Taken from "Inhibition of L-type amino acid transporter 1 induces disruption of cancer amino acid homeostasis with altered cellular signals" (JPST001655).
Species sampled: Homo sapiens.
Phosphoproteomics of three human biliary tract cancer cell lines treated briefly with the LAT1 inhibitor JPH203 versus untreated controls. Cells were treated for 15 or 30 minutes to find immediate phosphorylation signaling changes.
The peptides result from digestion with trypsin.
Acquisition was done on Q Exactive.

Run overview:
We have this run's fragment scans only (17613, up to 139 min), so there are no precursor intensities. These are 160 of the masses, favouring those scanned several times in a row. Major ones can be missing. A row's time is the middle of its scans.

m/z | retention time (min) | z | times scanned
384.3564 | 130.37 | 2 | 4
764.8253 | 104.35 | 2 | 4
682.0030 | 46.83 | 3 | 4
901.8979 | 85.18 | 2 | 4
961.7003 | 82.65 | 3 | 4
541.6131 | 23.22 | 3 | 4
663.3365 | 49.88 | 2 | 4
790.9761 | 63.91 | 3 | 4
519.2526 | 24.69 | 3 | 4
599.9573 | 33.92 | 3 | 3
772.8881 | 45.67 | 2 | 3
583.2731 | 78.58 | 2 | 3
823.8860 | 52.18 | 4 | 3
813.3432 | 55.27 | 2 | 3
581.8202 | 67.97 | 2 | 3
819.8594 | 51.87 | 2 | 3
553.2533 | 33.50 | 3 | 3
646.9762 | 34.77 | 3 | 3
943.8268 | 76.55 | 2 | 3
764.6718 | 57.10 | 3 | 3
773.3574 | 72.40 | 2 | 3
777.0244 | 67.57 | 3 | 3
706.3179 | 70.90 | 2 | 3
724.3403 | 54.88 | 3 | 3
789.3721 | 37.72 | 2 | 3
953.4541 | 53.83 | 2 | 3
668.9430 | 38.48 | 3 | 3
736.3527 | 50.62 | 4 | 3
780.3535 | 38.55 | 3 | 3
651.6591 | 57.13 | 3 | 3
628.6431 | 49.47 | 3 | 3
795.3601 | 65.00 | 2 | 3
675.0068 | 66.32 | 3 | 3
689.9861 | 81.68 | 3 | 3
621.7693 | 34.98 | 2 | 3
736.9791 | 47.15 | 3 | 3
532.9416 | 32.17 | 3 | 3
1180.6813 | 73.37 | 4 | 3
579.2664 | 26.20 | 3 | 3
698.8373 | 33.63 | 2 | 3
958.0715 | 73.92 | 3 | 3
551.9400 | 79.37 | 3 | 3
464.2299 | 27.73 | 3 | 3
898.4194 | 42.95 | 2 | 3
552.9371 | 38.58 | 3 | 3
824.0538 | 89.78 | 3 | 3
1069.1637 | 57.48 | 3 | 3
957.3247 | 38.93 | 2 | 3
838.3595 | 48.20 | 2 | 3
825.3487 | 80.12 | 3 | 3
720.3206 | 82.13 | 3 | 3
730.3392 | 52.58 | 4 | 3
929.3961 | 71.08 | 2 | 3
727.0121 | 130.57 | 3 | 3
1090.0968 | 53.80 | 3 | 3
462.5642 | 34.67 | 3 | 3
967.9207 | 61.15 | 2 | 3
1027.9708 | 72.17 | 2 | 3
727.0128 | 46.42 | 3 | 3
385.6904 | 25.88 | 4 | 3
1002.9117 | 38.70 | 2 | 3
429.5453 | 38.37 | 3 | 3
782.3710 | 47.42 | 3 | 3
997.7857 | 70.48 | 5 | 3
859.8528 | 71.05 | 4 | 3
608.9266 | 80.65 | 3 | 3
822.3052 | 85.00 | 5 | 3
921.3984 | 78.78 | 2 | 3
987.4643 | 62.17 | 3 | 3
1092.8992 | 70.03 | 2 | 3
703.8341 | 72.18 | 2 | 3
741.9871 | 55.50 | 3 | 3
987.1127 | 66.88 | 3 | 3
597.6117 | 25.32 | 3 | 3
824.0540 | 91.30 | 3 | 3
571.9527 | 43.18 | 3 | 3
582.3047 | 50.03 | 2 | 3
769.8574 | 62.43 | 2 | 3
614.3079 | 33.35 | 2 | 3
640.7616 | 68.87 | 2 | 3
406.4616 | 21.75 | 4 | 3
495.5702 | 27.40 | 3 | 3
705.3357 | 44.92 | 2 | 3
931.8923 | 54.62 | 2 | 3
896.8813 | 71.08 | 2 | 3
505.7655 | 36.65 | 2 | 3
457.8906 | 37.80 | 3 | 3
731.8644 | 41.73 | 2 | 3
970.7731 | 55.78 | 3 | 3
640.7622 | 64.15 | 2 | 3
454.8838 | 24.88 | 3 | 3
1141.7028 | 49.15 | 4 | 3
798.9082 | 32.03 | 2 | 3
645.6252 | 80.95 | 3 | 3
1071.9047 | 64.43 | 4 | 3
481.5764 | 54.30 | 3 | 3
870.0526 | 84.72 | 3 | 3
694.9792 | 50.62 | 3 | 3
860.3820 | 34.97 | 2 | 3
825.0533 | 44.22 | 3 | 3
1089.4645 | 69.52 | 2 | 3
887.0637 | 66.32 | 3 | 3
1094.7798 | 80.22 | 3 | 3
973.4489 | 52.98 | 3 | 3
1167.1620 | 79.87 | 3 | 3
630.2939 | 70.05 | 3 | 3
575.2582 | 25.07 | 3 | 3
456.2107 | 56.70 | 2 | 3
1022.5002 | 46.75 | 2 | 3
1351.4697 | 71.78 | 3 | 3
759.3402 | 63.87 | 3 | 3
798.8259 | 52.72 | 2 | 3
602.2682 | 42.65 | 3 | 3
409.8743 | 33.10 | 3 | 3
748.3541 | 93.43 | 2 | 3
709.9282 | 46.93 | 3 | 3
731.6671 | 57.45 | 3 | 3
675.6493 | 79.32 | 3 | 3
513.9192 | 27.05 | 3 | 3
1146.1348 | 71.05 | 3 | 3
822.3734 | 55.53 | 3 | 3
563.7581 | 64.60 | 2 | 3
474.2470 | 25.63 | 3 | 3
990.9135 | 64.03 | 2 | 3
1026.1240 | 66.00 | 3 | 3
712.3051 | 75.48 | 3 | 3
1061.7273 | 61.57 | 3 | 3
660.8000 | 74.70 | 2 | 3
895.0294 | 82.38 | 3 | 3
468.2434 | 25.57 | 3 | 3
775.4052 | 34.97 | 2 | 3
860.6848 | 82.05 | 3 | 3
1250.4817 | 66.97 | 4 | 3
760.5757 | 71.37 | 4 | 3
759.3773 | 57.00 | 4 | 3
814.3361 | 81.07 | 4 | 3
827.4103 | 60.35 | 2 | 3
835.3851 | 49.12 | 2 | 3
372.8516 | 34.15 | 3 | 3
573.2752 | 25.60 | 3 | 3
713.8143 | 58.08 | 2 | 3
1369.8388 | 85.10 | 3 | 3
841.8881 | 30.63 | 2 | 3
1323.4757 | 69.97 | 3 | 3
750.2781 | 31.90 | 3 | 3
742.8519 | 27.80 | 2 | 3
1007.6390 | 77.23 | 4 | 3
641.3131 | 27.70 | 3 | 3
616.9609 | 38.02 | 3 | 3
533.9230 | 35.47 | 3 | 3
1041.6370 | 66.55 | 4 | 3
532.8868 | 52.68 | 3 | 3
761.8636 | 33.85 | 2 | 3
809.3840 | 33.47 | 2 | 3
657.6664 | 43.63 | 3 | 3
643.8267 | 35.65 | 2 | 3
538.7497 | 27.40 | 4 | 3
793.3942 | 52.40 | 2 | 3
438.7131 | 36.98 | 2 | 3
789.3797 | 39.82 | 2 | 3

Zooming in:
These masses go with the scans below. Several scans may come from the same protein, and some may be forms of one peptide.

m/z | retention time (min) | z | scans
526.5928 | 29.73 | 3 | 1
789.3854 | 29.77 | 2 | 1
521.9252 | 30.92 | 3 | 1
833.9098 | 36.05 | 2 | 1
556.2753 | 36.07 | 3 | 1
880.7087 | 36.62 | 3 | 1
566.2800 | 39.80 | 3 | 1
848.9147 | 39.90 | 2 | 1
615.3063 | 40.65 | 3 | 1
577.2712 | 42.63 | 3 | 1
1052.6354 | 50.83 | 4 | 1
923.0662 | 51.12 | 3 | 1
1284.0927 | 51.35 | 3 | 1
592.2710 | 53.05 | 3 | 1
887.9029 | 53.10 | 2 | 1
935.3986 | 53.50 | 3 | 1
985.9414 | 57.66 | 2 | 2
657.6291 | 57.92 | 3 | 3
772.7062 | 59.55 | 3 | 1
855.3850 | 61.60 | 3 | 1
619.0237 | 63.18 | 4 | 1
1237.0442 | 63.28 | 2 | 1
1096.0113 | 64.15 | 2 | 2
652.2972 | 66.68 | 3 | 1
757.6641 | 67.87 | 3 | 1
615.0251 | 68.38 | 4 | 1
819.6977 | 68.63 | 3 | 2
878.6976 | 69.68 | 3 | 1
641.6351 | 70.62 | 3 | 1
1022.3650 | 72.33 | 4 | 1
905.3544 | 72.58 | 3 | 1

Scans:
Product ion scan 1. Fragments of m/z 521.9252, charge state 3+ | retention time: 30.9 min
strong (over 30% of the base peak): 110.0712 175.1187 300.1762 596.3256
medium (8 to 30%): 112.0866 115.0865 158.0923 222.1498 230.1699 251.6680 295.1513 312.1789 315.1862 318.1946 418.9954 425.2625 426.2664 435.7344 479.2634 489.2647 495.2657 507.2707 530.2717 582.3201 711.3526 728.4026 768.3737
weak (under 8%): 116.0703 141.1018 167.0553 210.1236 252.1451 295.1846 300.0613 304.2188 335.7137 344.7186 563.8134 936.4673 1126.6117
First choice: (+229.16)-GRSS(+79.97)VGN(+0.98)GNLHR (75%)
Interpreted peaks: 110.07 (imm H) | 175.12 (y_1) | 300.18 (b_4-H3PO4 2+) | 596.33 (y_5) | 768.37 (y_7) | 222.15 (b_2 2+) | 489.26 (prec-H3PO4 3+) | 426.27 (b_2-NH3) | 435.73 (b_7-H3PO4 2+) | 158.09 (y_1-NH3) | 230.17 (intact tag) | 295.15 (y_2-NH3) | 312.18 (y_2) | 112.09 (imm R-NH3) | 425.26 (y_3) | 711.35 (y_6) | 936.47 (y_9-H3PO4)

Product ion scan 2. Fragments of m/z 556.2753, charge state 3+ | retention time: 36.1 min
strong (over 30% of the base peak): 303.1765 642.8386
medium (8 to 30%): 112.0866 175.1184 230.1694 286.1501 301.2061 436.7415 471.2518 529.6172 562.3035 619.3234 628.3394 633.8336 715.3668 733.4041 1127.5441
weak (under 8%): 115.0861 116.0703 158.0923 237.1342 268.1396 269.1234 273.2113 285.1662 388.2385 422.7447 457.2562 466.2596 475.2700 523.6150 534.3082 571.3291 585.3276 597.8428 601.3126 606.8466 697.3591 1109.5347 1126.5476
First choice: (+229.16)-ASSSGPRS(+79.97)PLDQR (99%)
Interpreted peaks: 303.18 (y_2) | 619.32 (b_5) | 175.12 (y_1) | 633.83 (b_11-H3PO4 2+) | 230.17 (intact tag) | 628.34 (y_5) | 286.15 (y_2-NH3) | 471.25 (b_8-H3PO4 2+) | 436.74 (b_7 2+) | 112.09 (imm R-NH3) | 562.30 (b_4) | 301.21 (b_1) | 475.27 (b_3) | 285.17 (y_2-H2O) | 697.36 (y_6-H3PO4) | 457.26 (b_3-H2O) | 523.62 (prec-H3PO4 3+) | 158.09 (y_1-NH3) | 388.24 (b_2) | 273.21 (a_1) | 601.31 (b_5-H2O) | 534.31 (a_4)

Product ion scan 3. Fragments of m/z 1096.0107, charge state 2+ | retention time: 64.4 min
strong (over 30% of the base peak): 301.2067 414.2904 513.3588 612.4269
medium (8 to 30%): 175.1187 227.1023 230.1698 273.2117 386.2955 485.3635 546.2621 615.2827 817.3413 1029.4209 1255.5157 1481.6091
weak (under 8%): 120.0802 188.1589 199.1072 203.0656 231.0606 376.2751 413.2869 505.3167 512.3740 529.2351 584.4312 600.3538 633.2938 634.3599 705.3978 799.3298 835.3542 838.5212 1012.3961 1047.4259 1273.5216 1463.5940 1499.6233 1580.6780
First choice: (+229.16)-ALVVPEPEPDS(+79.97)DSNQER (60%); alternatively (+229.16)-ALVVPEPEPDSDS(+79.97)NQER (35%)
Interpreted peaks (first sequence): 513.36 (b_3) | 414.29 (b_2) | 301.21 (b_1) | 612.43 (b_4) | 230.17 (intact tag) | 817.34 (y_7-H3PO4) | 485.36 (a_3) | 1481.61 (y_13-H3PO4) | 615.28 (y_5-H2O) | 1255.52 (y_11-H3PO4) | 1029.42 (y_9-H3PO4) | 386.30 (a_2) | 273.21 (a_1) | 175.12 (y_1) | 227.10 (int. PE) | 546.26 (y_4) | 584.43 (a_4) | 633.29 (y_5) | 199.11 (int. PE-CO) | 838.52 (b_6) | 1580.68 (y_14-H3PO4) | 203.07 (int. DS) | 529.24 (y_4-NH3)

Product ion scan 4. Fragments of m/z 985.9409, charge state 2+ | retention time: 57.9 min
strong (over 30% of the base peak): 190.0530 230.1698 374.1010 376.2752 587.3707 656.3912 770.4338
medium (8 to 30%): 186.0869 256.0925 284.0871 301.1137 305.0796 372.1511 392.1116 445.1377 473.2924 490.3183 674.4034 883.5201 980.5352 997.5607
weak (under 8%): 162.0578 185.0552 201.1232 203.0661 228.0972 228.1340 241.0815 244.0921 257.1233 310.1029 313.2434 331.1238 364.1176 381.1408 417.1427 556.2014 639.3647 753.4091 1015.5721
First choice: (+42.01)-M(+15.99)DSAGQDINLNS(+79.97)PNK(+229.16) (99%)
Interpreted peaks: 190.05 (b_1) | 587.37 (y_3) | 230.17 (intact tag) | 770.43 (y_5-H3PO4) | 376.28 (y_1) | 374.10 (b_3-H2O) | 656.39 (y_4-H3PO4) | 305.08 (b_2) | 445.14 (b_4-H2O) | 301.11 (int. GQD) | 997.56 (y_7-H3PO4) | 392.11 (b_3) | 490.32 (y_2) | 883.52 (y_6-H3PO4) | 186.09 (int. GQ) | 473.29 (y_2-NH3) | 372.15 (int. AGQD) | 244.09 (int. QD) | 203.07 (int. DS) | 185.06 (int. DS-H2O) | 162.06 (a_1) | 331.12 (int. DSAG) | 228.13 (int. IN) | 241.08 (b_2-CH4SO) | 257.12 (int. AGQ) | 364.12 (a_3)

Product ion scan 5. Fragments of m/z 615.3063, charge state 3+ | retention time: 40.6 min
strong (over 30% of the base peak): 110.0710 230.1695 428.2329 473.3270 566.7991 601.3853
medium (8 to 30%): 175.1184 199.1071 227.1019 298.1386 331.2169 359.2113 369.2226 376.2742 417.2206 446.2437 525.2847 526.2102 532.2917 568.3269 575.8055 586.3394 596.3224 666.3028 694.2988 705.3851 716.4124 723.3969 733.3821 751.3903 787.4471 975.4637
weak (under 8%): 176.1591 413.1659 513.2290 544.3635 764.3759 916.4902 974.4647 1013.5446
First choice: (+229.16)-ES(+79.97)PAHPEADGAPK(+229.16) (99%)
Interpreted peaks: 473.33 (y_2) | 110.07 (imm H) | 566.80 (y_9-H2O 2+) | 230.17 (intact tag) | 428.23 (b_2-H3PO4) | 601.39 (y_4) | 227.10 (int. PE) | 199.11 (int. PE-CO) | 596.32 (b_4-H3PO4) | 376.27 (y_1) | 694.30 (b_4) | 359.21 (b_1) | 787.45 (y_6) | 525.28 (b_3-H3PO4) | 526.21 (b_2) | 666.30 (a_4) | 716.41 (y_5) | 733.38 (b_5-H3PO4) | 298.14 (int. PEA) | 575.81 (y_9 2+) | 331.22 (a_1) | 916.49 (y_7) | 413.17 (int. PEAD) | 544.36 (y_3) | 1013.54 (y_8)

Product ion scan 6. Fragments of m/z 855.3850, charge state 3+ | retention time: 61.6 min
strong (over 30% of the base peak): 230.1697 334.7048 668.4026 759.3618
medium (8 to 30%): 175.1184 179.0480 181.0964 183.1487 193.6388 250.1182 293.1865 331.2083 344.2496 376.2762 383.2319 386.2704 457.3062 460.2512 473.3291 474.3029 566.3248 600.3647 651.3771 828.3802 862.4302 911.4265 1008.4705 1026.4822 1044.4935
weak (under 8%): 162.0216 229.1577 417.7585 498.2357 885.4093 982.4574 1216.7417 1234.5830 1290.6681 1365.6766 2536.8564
First choice: (+229.16)-RAQT(+79.97)PPIS(+79.97)SLPTS(+79.97)PSDEVGR (35%); alternatively (+229.16)-RAQT(+79.97)PPISS(+79.97)LPTS(+79.97)PSDEVGR (30%); alternatively (+229.16)-RAQT(+79.97)PPIS(+79.97)S(+79.97)LPTSPSDEVGR (25%)
Interpreted peaks (first sequence): 668.40 (b_4-H3PO4) | 334.70 (b_4-H3PO4 2+) | 759.36 (y_7) | 230.17 (intact tag) | 383.23 (b_5-H3PO4 2+) | 175.12 (y_1) | 460.25 (y_4) | 1026.48 (y_10-H3PO4) | 331.21 (y_3) | 293.19 (b_3 2+) | 828.38 (y_8-H3PO4) | 386.27 (b_1) | 193.64 (b_1 2+) | 457.31 (b_2) | 229.16 (b_2 2+)

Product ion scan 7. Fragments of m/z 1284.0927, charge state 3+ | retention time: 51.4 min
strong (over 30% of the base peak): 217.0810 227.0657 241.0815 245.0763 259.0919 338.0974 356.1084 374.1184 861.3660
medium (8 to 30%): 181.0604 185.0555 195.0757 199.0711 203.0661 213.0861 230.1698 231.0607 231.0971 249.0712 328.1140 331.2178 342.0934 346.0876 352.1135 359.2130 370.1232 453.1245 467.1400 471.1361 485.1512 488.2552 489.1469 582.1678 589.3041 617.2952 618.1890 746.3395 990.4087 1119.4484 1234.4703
First choice: (+229.16)-EEEEDEEDEEDEEEEEDEEDEDEEEDDDD (90%)
Interpreted peaks: 861.37 (b_5) | 356.11 (int. EED-H2O) | 374.12 (int. EED) | 746.34 (b_4) | 617.30 (b_3) | 1119.45 (b_7) | 990.41 (b_6) | 231.06 (y_2-H2O) | 1234.47 (b_8) | 359.21 (b_1) | 488.26 (b_2) | 489.15 (int. DEED) | 249.07 (y_2) | 346.09 (y_3-H2O) | 230.17 (intact tag) | 589.30 (a_3) | 331.22 (a_1)

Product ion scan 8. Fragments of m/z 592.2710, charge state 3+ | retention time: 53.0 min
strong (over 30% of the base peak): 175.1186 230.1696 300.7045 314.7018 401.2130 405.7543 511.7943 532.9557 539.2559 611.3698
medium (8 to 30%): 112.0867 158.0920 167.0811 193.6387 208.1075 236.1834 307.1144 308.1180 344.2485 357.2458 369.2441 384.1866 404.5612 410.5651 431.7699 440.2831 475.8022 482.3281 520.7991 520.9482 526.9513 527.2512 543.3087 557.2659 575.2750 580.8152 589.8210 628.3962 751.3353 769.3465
First choice: (+229.16)-RLEIS(+79.97)PDSS(+79.97)PER (85%); alternatively (+229.16)-RLEIS(+79.97)PDS(+79.97)SPER (10%)
Interpreted peaks (first sequence): 314.70 (b_3 2+) | 405.75 (b_5-H3PO4 2+) | 175.12 (y_1) | 511.79 (b_7-H3PO4 2+) | 401.21 (y_3) | 611.37 (b_3-NH3) | 230.17 (intact tag) | 482.33 (b_2-NH3) | 557.27 (y_5-H3PO4) | 193.64 (b_1 2+) | 628.40 (b_3) | 112.09 (imm R-NH3) | 158.09 (y_1-NH3) | 384.19 (y_3-NH3) | 769.35 (y_7-H3PO4)

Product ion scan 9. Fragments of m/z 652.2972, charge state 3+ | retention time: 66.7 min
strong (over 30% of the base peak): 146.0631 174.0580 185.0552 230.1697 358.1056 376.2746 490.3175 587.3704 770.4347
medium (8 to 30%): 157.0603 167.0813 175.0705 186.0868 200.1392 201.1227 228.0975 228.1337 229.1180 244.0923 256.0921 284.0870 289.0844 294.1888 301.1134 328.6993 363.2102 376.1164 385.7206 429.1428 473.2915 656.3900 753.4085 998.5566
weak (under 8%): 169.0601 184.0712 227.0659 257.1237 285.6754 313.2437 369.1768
Relative to scan 4, the neutral mass is about 16.00 Da lighter. The peaks in common include that scan's y_1, y_2 and y_3. Moved by the same mass: that scan's b_1 to 174.06, b_2 to 289.08, b_3 to 376.12.
First choice: (+42.01)-MDSAGQDINLNS(+79.97)PNK(+229.16) (99%)
Interpreted peaks: 174.06 (b_1) | 587.37 (y_3) | 230.17 (intact tag) | 146.06 (a_1) | 376.27 (y_1) | 358.11 (b_3-H2O) | 770.43 (y_5-H3PO4) | 490.32 (y_2) | 289.08 (b_2) | 656.39 (y_4-H3PO4) | 301.11 (int. GQD) | 201.12 (int. DI-CO) | 328.70 (y_4-H3PO4 2+) | 186.09 (int. GQ) | 244.09 (int. QD) | 473.29 (y_2-NH3) | 429.14 (b_4-H2O) | 200.14 (int. IN-CO) | 294.19 (y_3 2+) | 228.13 (int. IN) | 229.12 (int. DI) | 385.72 (y_5-H3PO4 2+) | 376.12 (b_3) | 369.18 (y_4-NH3 2+) | 257.12 (int. AGQ) | 285.68 (y_3-NH3 2+)

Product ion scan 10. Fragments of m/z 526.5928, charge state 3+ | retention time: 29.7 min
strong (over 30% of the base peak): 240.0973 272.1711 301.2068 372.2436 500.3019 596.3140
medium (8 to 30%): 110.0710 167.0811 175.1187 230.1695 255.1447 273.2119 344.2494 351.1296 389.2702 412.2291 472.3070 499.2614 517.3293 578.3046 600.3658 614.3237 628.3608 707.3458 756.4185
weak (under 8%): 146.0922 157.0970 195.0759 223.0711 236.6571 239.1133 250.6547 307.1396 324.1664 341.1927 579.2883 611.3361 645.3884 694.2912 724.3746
First choice: (+229.16)-AAQQQQPSAS(+79.97)PR (99%)
Interpreted peaks: 596.31 (y_6-H3PO4) | 372.24 (b_2) | 500.30 (b_3) | 272.17 (y_2) | 301.21 (b_1) | 628.36 (b_4) | 344.25 (a_2) | 175.12 (y_1) | 230.17 (intact tag) | 472.31 (a_3) | 499.26 (y_5-H3PO4) | 600.37 (a_4) | 273.21 (a_1) | 412.23 (y_4-H3PO4) | 756.42 (b_5) | 255.14 (y_2-NH3) | 341.19 (y_3-H3PO4) | 694.29 (y_6) | 611.34 (b_4-NH3) | 724.37 (y_7-H3PO4)

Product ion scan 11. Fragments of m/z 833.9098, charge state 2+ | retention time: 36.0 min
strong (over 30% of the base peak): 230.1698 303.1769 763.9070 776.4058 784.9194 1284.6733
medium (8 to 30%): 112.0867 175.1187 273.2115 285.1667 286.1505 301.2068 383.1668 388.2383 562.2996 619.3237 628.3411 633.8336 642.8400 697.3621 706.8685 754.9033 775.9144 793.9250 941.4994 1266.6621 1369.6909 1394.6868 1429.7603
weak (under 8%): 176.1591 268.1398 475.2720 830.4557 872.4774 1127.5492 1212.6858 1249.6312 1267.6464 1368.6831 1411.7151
Same neutral mass as scan 2, at another charge and at about the same time. Shared peaks include scan 2's b_1, b_2, b_3, b_4, b_5, y_1, y_2 and y_5.
First choice: (+229.16)-ASSSGPRS(+79.97)PLDQR (99%)
Interpreted peaks: 303.18 (y_2) | 784.92 (prec-H3PO4 2+) | 230.17 (intact tag) | 1266.66 (b_11-H3PO4) | 628.34 (y_5) | 175.12 (y_1) | 286.15 (y_2-NH3) | 941.50 (b_8-H3PO4) | 619.32 (b_5) | 301.21 (b_1) | 633.83 (b_11-H3PO4 2+) | 273.21 (a_1) | 285.17 (y_2-H2O) | 388.24 (b_2) | 112.09 (imm R-NH3) | 562.30 (b_4) | 697.36 (y_6-H3PO4) | 872.48 (b_7) | 475.27 (b_3)

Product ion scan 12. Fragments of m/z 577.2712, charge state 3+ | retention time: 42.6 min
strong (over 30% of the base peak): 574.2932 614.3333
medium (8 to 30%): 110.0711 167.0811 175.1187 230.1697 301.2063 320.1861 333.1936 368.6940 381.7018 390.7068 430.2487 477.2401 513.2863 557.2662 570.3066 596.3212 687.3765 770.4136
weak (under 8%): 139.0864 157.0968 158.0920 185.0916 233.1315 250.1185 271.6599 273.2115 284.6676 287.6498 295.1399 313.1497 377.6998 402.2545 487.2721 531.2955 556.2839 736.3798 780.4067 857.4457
First choice: (+229.16)-AETT(+79.97)PSM(+15.99)IPSQSR (85%); alternatively (+229.16)-AETTPS(+79.97)M(+15.99)IPSQSR (15%)
Interpreted peaks (first sequence): 574.29 (y_5) | 614.33 (b_4-H3PO4) | 230.17 (intact tag) | 430.25 (b_2) | 477.24 (y_4) | 687.38 (y_6) | 175.12 (y_1) | 557.27 (y_5-NH3) | 301.21 (b_1) | 513.29 (b_3-H2O) | 770.41 (y_7-CH4SO) | 167.08 (int. PS-H2O) | 287.65 (y_5 2+) | 295.14 (int. PSQ-H2O) | 157.10 (int. PS-CO) | 556.28 (y_5-H2O) | 402.25 (a_2) | 531.30 (b_3) | 158.09 (y_1-NH3) | 857.45 (y_8-CH4SO) | 313.15 (int. PSQ) | 185.09 (int. PS) | 273.21 (a_1)

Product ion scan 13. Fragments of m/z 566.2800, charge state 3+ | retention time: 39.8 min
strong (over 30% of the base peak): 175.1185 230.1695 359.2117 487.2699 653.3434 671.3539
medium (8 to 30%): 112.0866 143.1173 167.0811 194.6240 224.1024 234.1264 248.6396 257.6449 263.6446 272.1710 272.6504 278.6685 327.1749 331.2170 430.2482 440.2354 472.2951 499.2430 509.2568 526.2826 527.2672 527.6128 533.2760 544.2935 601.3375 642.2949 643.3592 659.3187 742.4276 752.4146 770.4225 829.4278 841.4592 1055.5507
First choice: (+229.16)-EAGPSVAVDSS(+79.97)GRR (65%); alternatively (+229.16)-EAGPSVAVDS(+79.97)SGRR (35%)
Interpreted peaks (first sequence): 487.27 (b_3) | 671.35 (b_5) | 359.21 (b_1) | 653.34 (b_5-H2O) | 175.12 (y_1) | 230.17 (intact tag) | 643.36 (a_5) | 430.25 (b_2) | 742.43 (a_6) | 770.42 (b_6) | 841.46 (b_7) | 331.22 (y_2) | 112.09 (imm R-NH3) | 544.29 (y_5-H3PO4) | 272.65 (y_5-H3PO4 2+) | 659.32 (y_6-H3PO4) | 752.41 (b_6-H2O) | 1055.55 (b_9) | 194.62 (y_3 2+) | 829.43 (y_8-H3PO4)

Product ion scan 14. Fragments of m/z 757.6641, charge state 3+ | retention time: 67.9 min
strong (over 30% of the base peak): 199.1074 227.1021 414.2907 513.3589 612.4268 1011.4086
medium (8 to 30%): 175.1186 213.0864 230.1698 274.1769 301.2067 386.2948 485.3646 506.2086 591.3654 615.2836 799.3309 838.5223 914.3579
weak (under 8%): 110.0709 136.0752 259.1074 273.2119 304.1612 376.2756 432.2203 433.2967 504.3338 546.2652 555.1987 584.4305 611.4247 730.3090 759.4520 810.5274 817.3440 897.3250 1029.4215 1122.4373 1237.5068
First choice: (+229.16)-ALVVPEPEPDS(+79.97)DS(+79.97)NQER (99%)
Interpreted peaks: 513.36 (b_3) | 612.43 (b_4) | 414.29 (b_2) | 227.10 (int. PE) | 199.11 (int. PE-CO) | 301.21 (b_1) | 230.17 (intact tag) | 838.52 (b_6) | 175.12 (y_1) | 615.28 (y_5-H3PO4) | 485.36 (a_3) | 386.29 (a_2) | 213.09 (int. PD) | 584.43 (a_4) | 730.31 (y_6-H3PO4) | 555.20 (y_9-H3PO4 2+) | 273.21 (a_1) | 546.27 (y_4) | 810.53 (a_6) | 432.22 (y_3) | 304.16 (y_2)

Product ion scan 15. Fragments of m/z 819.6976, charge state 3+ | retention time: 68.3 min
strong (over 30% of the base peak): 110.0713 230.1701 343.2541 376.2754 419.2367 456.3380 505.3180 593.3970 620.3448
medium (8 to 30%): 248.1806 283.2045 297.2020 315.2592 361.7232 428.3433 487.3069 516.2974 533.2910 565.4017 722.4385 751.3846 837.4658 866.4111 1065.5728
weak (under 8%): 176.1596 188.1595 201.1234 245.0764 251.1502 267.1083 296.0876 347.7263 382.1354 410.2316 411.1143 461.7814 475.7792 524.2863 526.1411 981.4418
First choice: (+229.16)-LLHEDLDES(+79.97)DDDMDEK(+229.16) (99%)
Interpreted peaks: 419.24 (b_5 2+) | 456.34 (b_2) | 110.07 (imm H) | 230.17 (intact tag) | 505.32 (y_2) | 343.25 (b_1) | 620.34 (y_3) | 376.28 (y_1) | 593.40 (b_3) | 837.47 (b_5) | 297.20 (b_3 2+) | 533.29 (b_7 2+) | 361.72 (b_4 2+) | 751.38 (y_4) | 315.26 (a_1) | 565.40 (a_3) | 866.41 (y_5) | 1065.57 (b_7) | 487.31 (y_2-H2O) | 722.44 (b_4) | 428.34 (a_2) | 410.23 (b_5-H2O 2+) | 981.44 (y_6) | 524.29 (b_7-H2O 2+) | 245.08 (int. ED) | 382.14 (int. HED) | 475.78 (b_6 2+) | 267.11 (int. HE) | 251.15 (int. LH)

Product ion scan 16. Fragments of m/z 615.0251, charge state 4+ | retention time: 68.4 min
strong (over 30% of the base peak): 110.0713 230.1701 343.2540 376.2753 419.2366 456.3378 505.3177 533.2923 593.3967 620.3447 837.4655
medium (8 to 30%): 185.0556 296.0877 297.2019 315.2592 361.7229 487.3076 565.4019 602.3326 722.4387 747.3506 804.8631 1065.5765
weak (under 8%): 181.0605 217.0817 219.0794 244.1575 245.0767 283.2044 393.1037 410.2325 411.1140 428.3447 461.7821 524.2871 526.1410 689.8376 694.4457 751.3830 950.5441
The same neutral mass as scan 15, at another charge and at about the same time. The peaks in common include scan 15's b_5, b_5 2+, b_7, b_7 2+, y_1, y_2, y_3 and y_4.
First choice: (+229.16)-LLHEDLDES(+79.97)DDDMDEK(+229.16) (99%)
Interpreted peaks: 419.24 (b_5 2+) | 376.28 (y_1) | 620.34 (y_3) | 456.34 (b_2) | 505.32 (y_2) | 533.29 (b_7 2+) | 230.17 (intact tag) | 110.07 (imm H) | 837.47 (b_5) | 343.25 (b_1) | 593.40 (b_3) | 297.20 (b_3 2+) | 487.31 (y_2-H2O) | 361.72 (b_4 2+) | 1065.58 (b_7) | 722.44 (b_4) | 747.35 (b_11-H3PO4 2+) | 602.33 (y_3-H2O) | 315.26 (a_1) | 804.86 (b_12-H3PO4 2+) | 565.40 (a_3) | 245.08 (int. ED) | 217.08 (int. ED-CO) | 751.38 (y_4) | 410.23 (b_5-H2O 2+) | 950.54 (b_6) | 428.34 (a_2) | 524.29 (b_7-H2O 2+) | 689.84 (b_10-H3PO4 2+) | 694.45 (a_4) | 244.16 (y_2-H2O 2+)

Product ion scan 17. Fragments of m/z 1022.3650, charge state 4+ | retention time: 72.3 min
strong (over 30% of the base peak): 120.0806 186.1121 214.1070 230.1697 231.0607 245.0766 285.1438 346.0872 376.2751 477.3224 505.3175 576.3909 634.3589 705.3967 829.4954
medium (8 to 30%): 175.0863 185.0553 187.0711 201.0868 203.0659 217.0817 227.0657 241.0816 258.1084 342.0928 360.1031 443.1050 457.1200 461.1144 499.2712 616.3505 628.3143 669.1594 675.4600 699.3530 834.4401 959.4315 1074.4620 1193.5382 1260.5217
First choice: none found

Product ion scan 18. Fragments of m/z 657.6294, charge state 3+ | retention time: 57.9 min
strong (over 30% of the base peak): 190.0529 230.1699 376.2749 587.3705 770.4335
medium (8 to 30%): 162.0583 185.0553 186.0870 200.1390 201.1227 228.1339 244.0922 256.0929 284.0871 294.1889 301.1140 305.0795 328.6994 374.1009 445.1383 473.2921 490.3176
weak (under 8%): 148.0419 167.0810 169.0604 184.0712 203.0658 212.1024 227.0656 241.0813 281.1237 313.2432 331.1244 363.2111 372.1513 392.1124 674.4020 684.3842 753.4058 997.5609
Same neutral mass as scan 4, in a different charge state and at about the same time. The peaks in common include that scan's b_1, b_2, b_3, y_1, y_2 and y_3.
First choice: (+42.01)-M(+15.99)DSAGQDINLNS(+79.97)PNK(+229.16) (99%)
Interpreted peaks: 190.05 (b_1) | 587.37 (y_3) | 230.17 (intact tag) | 376.27 (y_1) | 770.43 (y_5-H3PO4) | 490.32 (y_2) | 301.11 (int. GQD) | 374.10 (b_3-H2O) | 294.19 (y_3 2+) | 305.08 (b_2) | 186.09 (int. GQ) | 328.70 (y_4-H3PO4 2+) | 473.29 (y_2-NH3) | 162.06 (a_1) | 200.14 (int. IN-CO) | 185.06 (int. DS-H2O) | 244.09 (int. QD) | 445.14 (b_4-H2O) | 228.13 (int. IN) | 392.11 (b_3) | 997.56 (y_7-H3PO4) | 241.08 (b_2-CH4SO) | 372.15 (int. AGQD) | 203.07 (int. DS) | 212.10 (int. PN) | 331.12 (int. DSAG)

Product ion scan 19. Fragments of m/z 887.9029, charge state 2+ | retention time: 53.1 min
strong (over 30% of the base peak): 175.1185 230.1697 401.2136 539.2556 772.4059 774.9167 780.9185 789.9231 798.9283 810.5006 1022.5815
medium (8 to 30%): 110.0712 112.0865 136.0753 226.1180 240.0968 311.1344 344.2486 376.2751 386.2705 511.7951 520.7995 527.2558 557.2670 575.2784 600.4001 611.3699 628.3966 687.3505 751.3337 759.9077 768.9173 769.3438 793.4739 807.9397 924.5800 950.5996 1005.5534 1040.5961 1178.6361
Same neutral mass as scan 8, in a different charge state and at about the same time. Recurring here: that scan's b_3, y_1 and y_3.
First choice: (+229.16)-RLEIS(+79.97)PDSS(+79.97)PER (90%); alternatively (+229.16)-RLEIS(+79.97)PDS(+79.97)SPER (10%)
Interpreted peaks (first sequence): 175.12 (y_1) | 1022.58 (b_7-H3PO4) | 401.21 (y_3) | 810.50 (b_5-H3PO4) | 230.17 (intact tag) | 628.40 (b_3) | 557.27 (y_5-H3PO4) | 386.27 (b_1) | 600.40 (a_3) | 769.34 (y_7-H3PO4) | 611.37 (b_3-NH3) | 112.09 (imm R-NH3) | 511.80 (b_7-H3PO4 2+) | 687.35 (b_10-H3PO4 2+)

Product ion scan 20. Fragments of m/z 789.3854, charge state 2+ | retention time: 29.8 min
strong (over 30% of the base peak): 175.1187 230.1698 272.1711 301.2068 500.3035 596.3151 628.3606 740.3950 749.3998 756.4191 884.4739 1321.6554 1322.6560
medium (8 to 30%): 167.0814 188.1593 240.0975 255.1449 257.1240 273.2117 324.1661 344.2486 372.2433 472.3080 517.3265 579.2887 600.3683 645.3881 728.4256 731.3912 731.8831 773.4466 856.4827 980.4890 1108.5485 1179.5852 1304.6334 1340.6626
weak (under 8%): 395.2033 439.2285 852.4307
Same neutral mass as scan 10, at another charge and at about the same time. Shared peaks include scan 10's b_1, b_2, b_3, b_4, b_5, y_1 and y_2.
First choice: (+229.16)-AAQQQQPSAS(+79.97)PR (90%); alternatively (+229.16)-AAQQQQPS(+79.97)ASPR (10%)
Interpreted peaks (first sequence): 740.40 (prec-H3PO4 2+) | 272.17 (y_2) | 230.17 (intact tag) | 301.21 (b_1) | 884.47 (b_6) | 756.42 (b_5) | 500.30 (b_3) | 628.36 (b_4) | 175.12 (y_1) | 596.32 (y_6-H3PO4) | 372.24 (b_2) | 273.21 (a_1) | 255.14 (y_2-NH3) | 728.43 (a_5) | 344.25 (a_2) | 1108.55 (y_10-H3PO4) | 472.31 (a_3) | 1179.59 (y_11-H3PO4) | 856.48 (a_6) | 257.12 (int. QQ) | 600.37 (a_4) | 980.49 (y_9-H3PO4) | 852.43 (y_8-H3PO4)

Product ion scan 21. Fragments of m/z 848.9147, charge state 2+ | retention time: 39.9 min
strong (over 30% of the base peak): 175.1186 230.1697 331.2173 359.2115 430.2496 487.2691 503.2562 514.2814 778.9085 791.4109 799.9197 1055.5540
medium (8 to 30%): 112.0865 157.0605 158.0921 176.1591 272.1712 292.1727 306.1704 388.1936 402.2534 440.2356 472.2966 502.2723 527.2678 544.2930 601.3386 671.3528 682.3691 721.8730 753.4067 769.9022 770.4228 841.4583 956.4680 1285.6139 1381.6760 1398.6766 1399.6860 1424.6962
First choice: (+229.16)-EAGPSVAVDSS(+79.97)GRR (55%); alternatively (+229.16)-EAGPSVAVDS(+79.97)SGRR (40%)
Interpreted peaks (first sequence): 175.12 (y_1) | 230.17 (intact tag) | 359.21 (b_1) | 799.92 (prec-H3PO4 2+) | 1055.55 (b_9) | 331.22 (y_2) | 487.27 (b_3) | 430.25 (b_2) | 841.46 (b_7) | 544.29 (y_5-H3PO4) | 671.35 (b_5) | 770.42 (b_6) | 112.09 (imm R-NH3) | 402.25 (a_2) | 158.09 (y_1-NH3)

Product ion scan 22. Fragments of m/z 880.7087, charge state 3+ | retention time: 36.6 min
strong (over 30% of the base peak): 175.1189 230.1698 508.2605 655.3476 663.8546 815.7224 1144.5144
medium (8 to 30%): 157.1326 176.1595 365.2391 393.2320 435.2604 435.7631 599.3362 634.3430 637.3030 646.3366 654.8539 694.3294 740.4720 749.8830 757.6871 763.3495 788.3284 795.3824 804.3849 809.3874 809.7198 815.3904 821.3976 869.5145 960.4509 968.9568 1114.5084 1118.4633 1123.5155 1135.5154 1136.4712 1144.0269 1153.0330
First choice: (+229.16)-YDEGS(+79.97)GGS(+79.97)GDEGRDEAHK(+229.16)R (99%)
Interpreted peaks: 230.17 (intact tag) | 508.26 (b_2) | 175.12 (y_1) | 663.85 (y_9 2+) | 655.35 (y_9-NH3 2+) | 869.51 (y_5) | 654.85 (y_9-H2O 2+) | 599.34 (y_8 2+) | 763.35 (b_5-H3PO4) | 740.47 (y_4) | 637.30 (b_3) | 393.23 (b_1) | 435.76 (y_5 2+ 13C) | 435.26 (y_5 2+) | 365.24 (a_1) | 694.33 (b_4) | 749.88 (y_11 2+)

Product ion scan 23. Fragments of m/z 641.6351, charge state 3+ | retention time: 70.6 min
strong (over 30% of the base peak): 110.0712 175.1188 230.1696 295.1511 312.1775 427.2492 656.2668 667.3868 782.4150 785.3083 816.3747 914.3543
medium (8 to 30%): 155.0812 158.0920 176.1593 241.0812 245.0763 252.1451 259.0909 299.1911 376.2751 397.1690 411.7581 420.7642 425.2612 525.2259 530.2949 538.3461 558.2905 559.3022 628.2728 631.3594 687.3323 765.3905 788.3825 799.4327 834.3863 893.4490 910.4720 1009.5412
First choice: (+229.16)-S(+79.97)QMEEVQDELIHR (99%)
Interpreted peaks: 175.12 (y_1) | 427.25 (b_2-H3PO4) | 816.37 (b_5-H3PO4) | 110.07 (imm H) | 230.17 (intact tag) | 656.27 (b_3) | 782.42 (y_6) | 667.39 (y_5) | 785.31 (b_4) | 295.15 (y_2-NH3) | 312.18 (y_2) | 914.35 (b_5) | 538.35 (y_4) | 687.33 (b_4-H3PO4) | 558.29 (b_3-H3PO4) | 910.47 (y_7) | 893.45 (y_7-NH3) | 425.26 (y_3) | 628.27 (a_3) | 397.17 (b_1) | 525.23 (b_2) | 1009.54 (y_8) | 241.08 (int. EE-H2O) | 765.39 (y_6-NH3) | 158.09 (y_1-NH3) | 245.08 (int. DE) | 259.09 (int. EE)

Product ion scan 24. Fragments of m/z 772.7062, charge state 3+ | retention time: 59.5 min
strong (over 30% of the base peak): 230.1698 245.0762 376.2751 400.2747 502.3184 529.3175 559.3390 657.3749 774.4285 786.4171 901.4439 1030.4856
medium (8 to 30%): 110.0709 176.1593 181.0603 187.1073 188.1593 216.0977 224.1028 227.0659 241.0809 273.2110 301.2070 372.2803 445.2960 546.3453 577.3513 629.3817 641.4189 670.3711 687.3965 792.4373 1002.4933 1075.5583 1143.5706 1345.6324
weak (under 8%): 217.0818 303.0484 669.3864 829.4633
First choice: (+229.16)-AVEQEDELSDVSQGGS(+79.97)K(+229.16) (99%)
Interpreted peaks: 230.17 (intact tag) | 559.34 (y_4-H3PO4) | 1030.49 (b_7) | 901.44 (b_6) | 529.32 (b_3) | 774.43 (y_6-H3PO4) | 400.27 (b_2) | 657.37 (b_4) | 376.28 (y_1) | 502.32 (y_3-H3PO4) | 786.42 (b_5) | 245.08 (int. ED) | 301.21 (b_1) | 1345.63 (b_10) | 445.30 (y_2-H3PO4) | 687.40 (y_5-H3PO4) | 1075.56 (y_9-H3PO4) | 1002.49 (a_7) | 227.07 (int. ED-H2O) | 629.38 (a_4) | 187.11 (int. VS) | 216.10 (int. SQ) | 273.21 (a_1) | 1143.57 (b_8) | 372.28 (a_2) | 217.08 (int. ED-CO)

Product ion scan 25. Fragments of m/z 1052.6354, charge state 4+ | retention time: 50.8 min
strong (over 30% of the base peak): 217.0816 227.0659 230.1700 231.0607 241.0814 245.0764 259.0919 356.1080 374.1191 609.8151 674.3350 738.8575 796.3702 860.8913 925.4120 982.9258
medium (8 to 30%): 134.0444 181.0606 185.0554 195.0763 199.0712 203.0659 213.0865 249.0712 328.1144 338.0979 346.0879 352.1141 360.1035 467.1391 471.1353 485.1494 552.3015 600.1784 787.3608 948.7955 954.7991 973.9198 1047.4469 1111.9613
First choice: (+229.16)-K(+229.16)EEEEDEEDEEDEEEEEDEEDEDEEEDDDD (90%)
Interpreted peaks: 796.37 (b_9 2+) | 609.82 (b_6 2+) | 245.08 (int. ED) | 241.08 (int. EE-H2O) | 982.93 (b_12 2+) | 356.11 (int. EED-H2O) | 738.86 (b_8 2+) | 860.89 (b_10 2+) | 674.34 (b_7 2+) | 374.12 (int. EED) | 259.09 (int. EE) | 230.17 (intact tag) | 227.07 (int. ED-H2O) | 217.08 (int. ED-CO) | 925.41 (b_11 2+) | 231.06 (y_2-H2O) | 249.07 (y_2) | 1047.45 (b_13 2+) | 973.92 (b_12-H2O 2+) | 552.30 (b_5 2+) | 787.36 (b_9-H2O 2+) | 1111.96 (b_14 2+) | 134.04 (y_1) | 360.10 (int. DED) | 346.09 (y_3-H2O)

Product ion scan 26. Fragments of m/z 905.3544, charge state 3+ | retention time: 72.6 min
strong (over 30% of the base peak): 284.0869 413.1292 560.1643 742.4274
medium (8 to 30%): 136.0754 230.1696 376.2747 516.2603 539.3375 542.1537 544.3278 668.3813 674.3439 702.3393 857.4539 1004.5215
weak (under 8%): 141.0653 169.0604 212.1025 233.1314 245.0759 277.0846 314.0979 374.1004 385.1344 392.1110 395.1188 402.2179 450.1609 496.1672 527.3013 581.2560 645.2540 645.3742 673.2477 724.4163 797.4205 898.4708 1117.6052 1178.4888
First choice: (+229.16)-GDNWYS(+79.97)EDEDT(+79.97)DTEEYK(+229.16) (75%); alternatively (+229.16)-GDNWY(+79.97)S(+79.97)EDEDTDTEEYK(+229.16) (10%); alternatively (+229.16)-GDNWY(+79.97)SEDEDT(+79.97)DTEEYK(+229.16) (10%)
Interpreted peaks (first sequence): 230.17 (intact tag) | 376.27 (y_1) | 516.26 (b_3) | 539.34 (y_2) | 674.34 (a_4) | 702.34 (b_4) | 136.08 (imm Y) | 668.38 (y_3) | 402.22 (b_2) | 797.42 (y_4) | 1178.49 (b_8-H3PO4) | 898.47 (y_5)

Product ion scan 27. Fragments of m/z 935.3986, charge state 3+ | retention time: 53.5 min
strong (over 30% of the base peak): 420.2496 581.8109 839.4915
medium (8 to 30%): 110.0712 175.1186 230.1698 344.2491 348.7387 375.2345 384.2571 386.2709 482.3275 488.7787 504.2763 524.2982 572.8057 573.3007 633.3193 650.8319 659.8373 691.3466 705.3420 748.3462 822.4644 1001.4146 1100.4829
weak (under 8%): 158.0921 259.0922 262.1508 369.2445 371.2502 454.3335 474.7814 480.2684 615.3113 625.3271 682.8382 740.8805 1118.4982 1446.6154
First choice: (+229.16)-RLPQDHADSC(+57.02)VVS(+79.97)S(+79.97)DDEELSR (95%)
Interpreted peaks: 420.25 (b_5 2+) | 581.81 (b_8 2+) | 839.49 (b_5) | 633.32 (y_5) | 748.35 (y_6) | 110.07 (imm H) | 488.78 (b_6 2+) | 482.33 (b_2-NH3) | 175.12 (y_1) | 386.27 (b_1) | 822.46 (b_5-NH3) | 705.34 (b_10 2+) | 375.23 (y_3) | 524.30 (b_7 2+) | 504.28 (y_4) | 573.30 (b_8-NH3 2+) | 572.81 (b_8-H2O 2+) | 230.17 (intact tag) | 158.09 (y_1-NH3) | 615.31 (y_5-H2O) | 625.33 (b_9 2+) | 480.27 (b_6-NH3 2+) | 259.09 (int. EE) | 262.15 (y_2)

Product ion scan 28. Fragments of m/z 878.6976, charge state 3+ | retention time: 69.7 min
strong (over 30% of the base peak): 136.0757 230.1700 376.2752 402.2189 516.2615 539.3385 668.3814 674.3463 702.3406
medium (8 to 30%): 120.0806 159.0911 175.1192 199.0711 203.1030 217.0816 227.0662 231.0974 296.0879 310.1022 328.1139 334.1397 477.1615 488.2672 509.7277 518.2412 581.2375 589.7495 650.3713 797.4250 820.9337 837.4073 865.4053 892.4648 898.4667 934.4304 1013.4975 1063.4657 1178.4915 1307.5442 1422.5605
First choice: (+229.16)-GDNWYS(+79.97)EDEDTDTEEYK(+229.16) (99%)
Interpreted peaks: 376.28 (y_1) | 539.34 (y_2) | 516.26 (b_3) | 674.35 (a_4) | 702.34 (b_4) | 668.38 (y_3) | 136.08 (imm Y) | 230.17 (intact tag) | 402.22 (b_2) | 1178.49 (b_8-H3PO4) | 898.47 (y_5) | 797.43 (y_4) | 199.07 (int. DT-H2O) | 865.41 (b_5) | 217.08 (int. DT) | 934.43 (b_6-H3PO4) | 488.27 (a_3) | 231.10 (int. TE) | 203.10 (int. TE-CO) | 837.41 (a_5) | 1013.50 (y_6) | 159.09 (imm W) | 1063.47 (b_7-H3PO4) | 650.37 (y_3-H2O) | 1307.54 (b_9-H3PO4) | 1422.56 (b_10-H3PO4)

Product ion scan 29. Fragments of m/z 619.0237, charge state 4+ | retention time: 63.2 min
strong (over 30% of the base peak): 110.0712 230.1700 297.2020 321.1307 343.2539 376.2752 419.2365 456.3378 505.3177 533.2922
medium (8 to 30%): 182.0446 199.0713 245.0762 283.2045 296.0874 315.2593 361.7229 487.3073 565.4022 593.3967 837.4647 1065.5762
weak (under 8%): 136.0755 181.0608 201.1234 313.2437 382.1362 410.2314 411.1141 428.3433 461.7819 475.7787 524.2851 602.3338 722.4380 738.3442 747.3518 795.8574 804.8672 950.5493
Against scan 16, the neutral mass is about 15.99 Da heavier. The peaks in common include that scan's b_4 2+, b_5, b_5 2+, b_6, b_7, b_7 2+, y_1 and y_2.
First choice: (+229.16)-LLHEDLDES(+79.97)DDDM(+15.99)DEK(+229.16) (99%)
Interpreted peaks: 419.24 (b_5 2+) | 456.34 (b_2) | 376.28 (y_1) | 110.07 (imm H) | 230.17 (intact tag) | 505.32 (y_2) | 343.25 (b_1) | 533.29 (b_7 2+) | 297.20 (b_3 2+) | 487.31 (y_2-H2O) | 593.40 (b_3) | 837.46 (b_5) | 361.72 (b_4 2+) | 315.26 (a_1) | 565.40 (a_3) | 245.08 (int. ED) | 1065.58 (b_7) | 747.35 (b_11-H3PO4 2+) | 602.33 (y_3-H2O) | 524.29 (b_7-H2O 2+) | 410.23 (b_5-H2O 2+) | 428.34 (a_2) | 475.78 (b_6 2+) | 722.44 (b_4) | 804.87 (b_12-H3PO4 2+) | 382.14 (int. HED) | 950.55 (b_6)

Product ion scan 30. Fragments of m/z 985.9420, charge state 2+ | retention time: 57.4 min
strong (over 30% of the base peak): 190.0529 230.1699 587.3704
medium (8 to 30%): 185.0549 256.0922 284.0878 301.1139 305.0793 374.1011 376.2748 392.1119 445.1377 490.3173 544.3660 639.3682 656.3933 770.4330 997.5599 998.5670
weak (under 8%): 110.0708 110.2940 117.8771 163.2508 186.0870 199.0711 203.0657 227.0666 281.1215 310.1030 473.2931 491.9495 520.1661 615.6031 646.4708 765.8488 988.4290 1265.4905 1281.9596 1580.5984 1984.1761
The same precursor as scan 4. The peaks in common include that scan's b_1, b_2, b_3, y_1, y_2 and y_3.
First choice: (+42.01)-M(+15.99)DSAGQDINLNS(+79.97)PNK(+229.16) (99%)
Interpreted peaks: 190.05 (b_1) | 230.17 (intact tag) | 587.37 (y_3) | 376.27 (y_1) | 770.43 (y_5-H3PO4) | 656.39 (y_4-H3PO4) | 374.10 (b_3-H2O) | 998.57 (y_7-H3PO4 13C) | 997.56 (y_7-H3PO4) | 445.14 (b_4-H2O) | 305.08 (b_2) | 490.32 (y_2) | 392.11 (b_3) | 185.05 (int. DS-H2O) | 301.11 (int. GQD) | 186.09 (int. GQ) | 520.17 (b_5) | 203.07 (int. DS) | 473.29 (y_2-NH3)

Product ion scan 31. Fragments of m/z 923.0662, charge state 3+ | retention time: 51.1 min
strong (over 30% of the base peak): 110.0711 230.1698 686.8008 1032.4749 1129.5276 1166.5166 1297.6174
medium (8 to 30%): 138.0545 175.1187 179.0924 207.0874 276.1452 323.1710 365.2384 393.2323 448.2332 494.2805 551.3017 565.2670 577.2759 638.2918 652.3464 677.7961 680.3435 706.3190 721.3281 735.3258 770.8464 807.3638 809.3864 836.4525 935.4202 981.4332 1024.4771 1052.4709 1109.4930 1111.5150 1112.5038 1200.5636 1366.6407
First choice: (+229.16)-YTGEEDGAGGHS(+79.97)PAPPQTEEC(+57.02)LR (99%)
Interpreted peaks: 110.07 (imm H) | 1129.53 (y_9) | 230.17 (intact tag) | 1166.52 (b_10) | 1297.62 (y_11) | 1032.47 (y_8) | 686.80 (b_12-H3PO4 2+) | 680.34 (b_4) | 1109.49 (b_9) | 393.23 (b_1) | 807.36 (y_6) | 981.43 (b_7) | 175.12 (y_1) | 1052.47 (b_8) | 565.27 (y_9 2+) | 809.39 (b_5) | 735.33 (b_13-H3PO4 2+) | 577.28 (y_4) | 1112.50 (y_9-NH3) | 448.23 (y_3) | 494.28 (b_2) | 1024.48 (a_8) | 935.42 (y_7) | 770.85 (b_14-H3PO4 2+) | 1200.56 (y_10) | 1366.64 (y_12-H3PO4) | 551.30 (b_3) | 365.24 (a_1) | 323.17 (int. PPQ) | 652.35 (a_4) | 1111.52 (y_9-H2O) | 706.32 (y_5)

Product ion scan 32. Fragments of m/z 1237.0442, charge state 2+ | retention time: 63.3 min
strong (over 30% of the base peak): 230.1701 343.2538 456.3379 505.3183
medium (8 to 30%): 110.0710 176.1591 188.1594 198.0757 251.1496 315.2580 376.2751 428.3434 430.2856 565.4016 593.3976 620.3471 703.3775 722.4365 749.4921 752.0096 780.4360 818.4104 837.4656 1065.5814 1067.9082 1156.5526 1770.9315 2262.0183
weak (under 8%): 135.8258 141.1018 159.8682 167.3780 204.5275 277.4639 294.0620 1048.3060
The same neutral mass as scan 29, at another charge and at about the same time. Recurring here: that scan's b_1, b_2, b_3, b_4, b_5, b_7, y_1 and y_2.
First choice: (+229.16)-LLHEDLDES(+79.97)DDDM(+15.99)DEK(+229.16) (99%)
Interpreted peaks: 230.17 (intact tag) | 343.25 (b_1) | 456.34 (b_2) | 505.32 (y_2) | 837.47 (b_5) | 593.40 (b_3) | 315.26 (a_1) | 110.07 (imm H) | 1065.58 (b_7) | 376.28 (y_1) | 818.41 (y_5-CH4SO) | 428.34 (a_2) | 251.15 (int. LH) | 722.44 (b_4) | 703.38 (y_4-CH4SO) | 565.40 (a_3) | 620.35 (y_3)

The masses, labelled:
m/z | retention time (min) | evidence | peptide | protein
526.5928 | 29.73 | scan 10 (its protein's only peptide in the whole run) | (+229.16)-AAQQQQPSAS(+79.97)PR | PBRM1 (rests on one peptide)
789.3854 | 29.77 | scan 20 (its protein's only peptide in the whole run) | (+229.16)-AAQQQQPSAS(+79.97)PR (site uncertain) | PBRM1 (rests on one peptide)
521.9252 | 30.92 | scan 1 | (+229.16)-GRSS(+79.97)VGN(+0.98)GNLHR (uncertain) | PKP2, if the peptide is right
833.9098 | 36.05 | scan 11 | (+229.16)-ASSSGPRS(+79.97)PLDQR | CHD1
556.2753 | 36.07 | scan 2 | (+229.16)-ASSSGPRS(+79.97)PLDQR | CHD1
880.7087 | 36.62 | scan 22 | (+229.16)-YDEGS(+79.97)GGS(+79.97)GDEGRDEAHK(+229.16)R | RECQL5
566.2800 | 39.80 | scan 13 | (+229.16)-EAGPSVAVDSS(+79.97)GRR (site uncertain) | PKP2
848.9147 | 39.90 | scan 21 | (+229.16)-EAGPSVAVDSS(+79.97)GRR (site uncertain) | PKP2
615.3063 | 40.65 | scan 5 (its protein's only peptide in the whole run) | (+229.16)-ES(+79.97)PAHPEADGAPK(+229.16) | AKAP17A (rests on one peptide)
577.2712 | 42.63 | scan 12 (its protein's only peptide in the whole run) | (+229.16)-AETT(+79.97)PSM(+15.99)IPSQSR (site uncertain) | CLMP (rests on one peptide)
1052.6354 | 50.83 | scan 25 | (+229.16)-K(+229.16)EEEEDEEDEEDEEEEEDEEDEDEEEDDDD | HMGB1
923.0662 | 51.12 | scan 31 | (+229.16)-YTGEEDGAGGHS(+79.97)PAPPQTEEC(+57.02)LR | RECQL5
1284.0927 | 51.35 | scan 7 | (+229.16)-EEEEDEEDEEDEEEEEDEEDEDEEEDDDD | HMGB1
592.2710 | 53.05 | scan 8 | (+229.16)-RLEIS(+79.97)PDSS(+79.97)PER (site uncertain) | PKP2
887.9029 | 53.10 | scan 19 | (+229.16)-RLEIS(+79.97)PDSS(+79.97)PER (site uncertain) | PKP2
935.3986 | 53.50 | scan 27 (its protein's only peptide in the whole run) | (+229.16)-RLPQDHADSC(+57.02)VVS(+79.97)S(+79.97)DDEELSR | RNF4 (rests on one peptide)
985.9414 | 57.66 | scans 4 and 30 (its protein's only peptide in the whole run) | (+42.01)-M(+15.99)DSAGQDINLNS(+79.97)PNK(+229.16) | TPD52L2 (rests on one peptide)
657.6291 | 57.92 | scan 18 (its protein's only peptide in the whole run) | (+42.01)-M(+15.99)DSAGQDINLNS(+79.97)PNK(+229.16) | TPD52L2 (rests on one peptide)
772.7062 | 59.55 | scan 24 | (+229.16)-AVEQEDELSDVSQGGS(+79.97)K(+229.16) | SPAG9
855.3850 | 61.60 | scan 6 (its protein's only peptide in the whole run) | (+229.16)-RAQT(+79.97)PPIS(+79.97)SLPTS(+79.97)PSDEVGR (site uncertain) | HERC1 (rests on one peptide)
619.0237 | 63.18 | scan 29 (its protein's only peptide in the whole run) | (+229.16)-LLHEDLDES(+79.97)DDDM(+15.99)DEK(+229.16) | ASAP2 (rests on one peptide)
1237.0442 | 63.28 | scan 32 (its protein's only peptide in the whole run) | (+229.16)-LLHEDLDES(+79.97)DDDM(+15.99)DEK(+229.16) | ASAP2 (rests on one peptide)
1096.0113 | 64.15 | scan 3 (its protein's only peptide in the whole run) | (+229.16)-ALVVPEPEPDS(+79.97)DSNQER (site uncertain) | RNF20 (rests on one peptide)
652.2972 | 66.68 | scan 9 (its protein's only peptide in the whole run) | (+42.01)-MDSAGQDINLNS(+79.97)PNK(+229.16) | TPD52L2 (rests on one peptide)
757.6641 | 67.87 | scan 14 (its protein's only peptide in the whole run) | (+229.16)-ALVVPEPEPDS(+79.97)DS(+79.97)NQER | RNF20 (rests on one peptide)
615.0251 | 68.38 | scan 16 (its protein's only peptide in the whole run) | (+229.16)-LLHEDLDES(+79.97)DDDMDEK(+229.16) | ASAP2 (rests on one peptide)
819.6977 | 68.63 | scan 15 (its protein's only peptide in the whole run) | (+229.16)-LLHEDLDES(+79.97)DDDMDEK(+229.16) | ASAP2 (rests on one peptide)
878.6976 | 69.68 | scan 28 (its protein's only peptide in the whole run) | (+229.16)-GDNWYS(+79.97)EDEDTDTEEYK(+229.16) | RIC8B (rests on one peptide)
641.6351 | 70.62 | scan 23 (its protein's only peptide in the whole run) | (+229.16)-S(+79.97)QMEEVQDELIHR | EPS8 (rests on one peptide)
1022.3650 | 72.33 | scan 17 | no label | -
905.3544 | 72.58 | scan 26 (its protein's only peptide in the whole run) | (+229.16)-GDNWYS(+79.97)EDEDT(+79.97)DTEEYK(+229.16) (site uncertain) | RIC8B (rests on one peptide)

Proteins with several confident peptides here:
- Scans 7 and 25: 2 peptides of High mobility group protein B1 (HMGB1, P09429). These scans cover residues 185-214 of its 215 residues.
- Scans 8, 13, 19 and 21: 2 peptides of Plakophilin-2 (PKP2, Q99959). These scans cover residues 147-158 and 303-316 of its 881 residues. Scan 1 may belong here too.
- Scans 22 and 31: 2 peptides of ATP-dependent DNA helicase Q5 (RECQL5, O94762). These scans cover residues 484-502 and 804-826 of its 991 residues.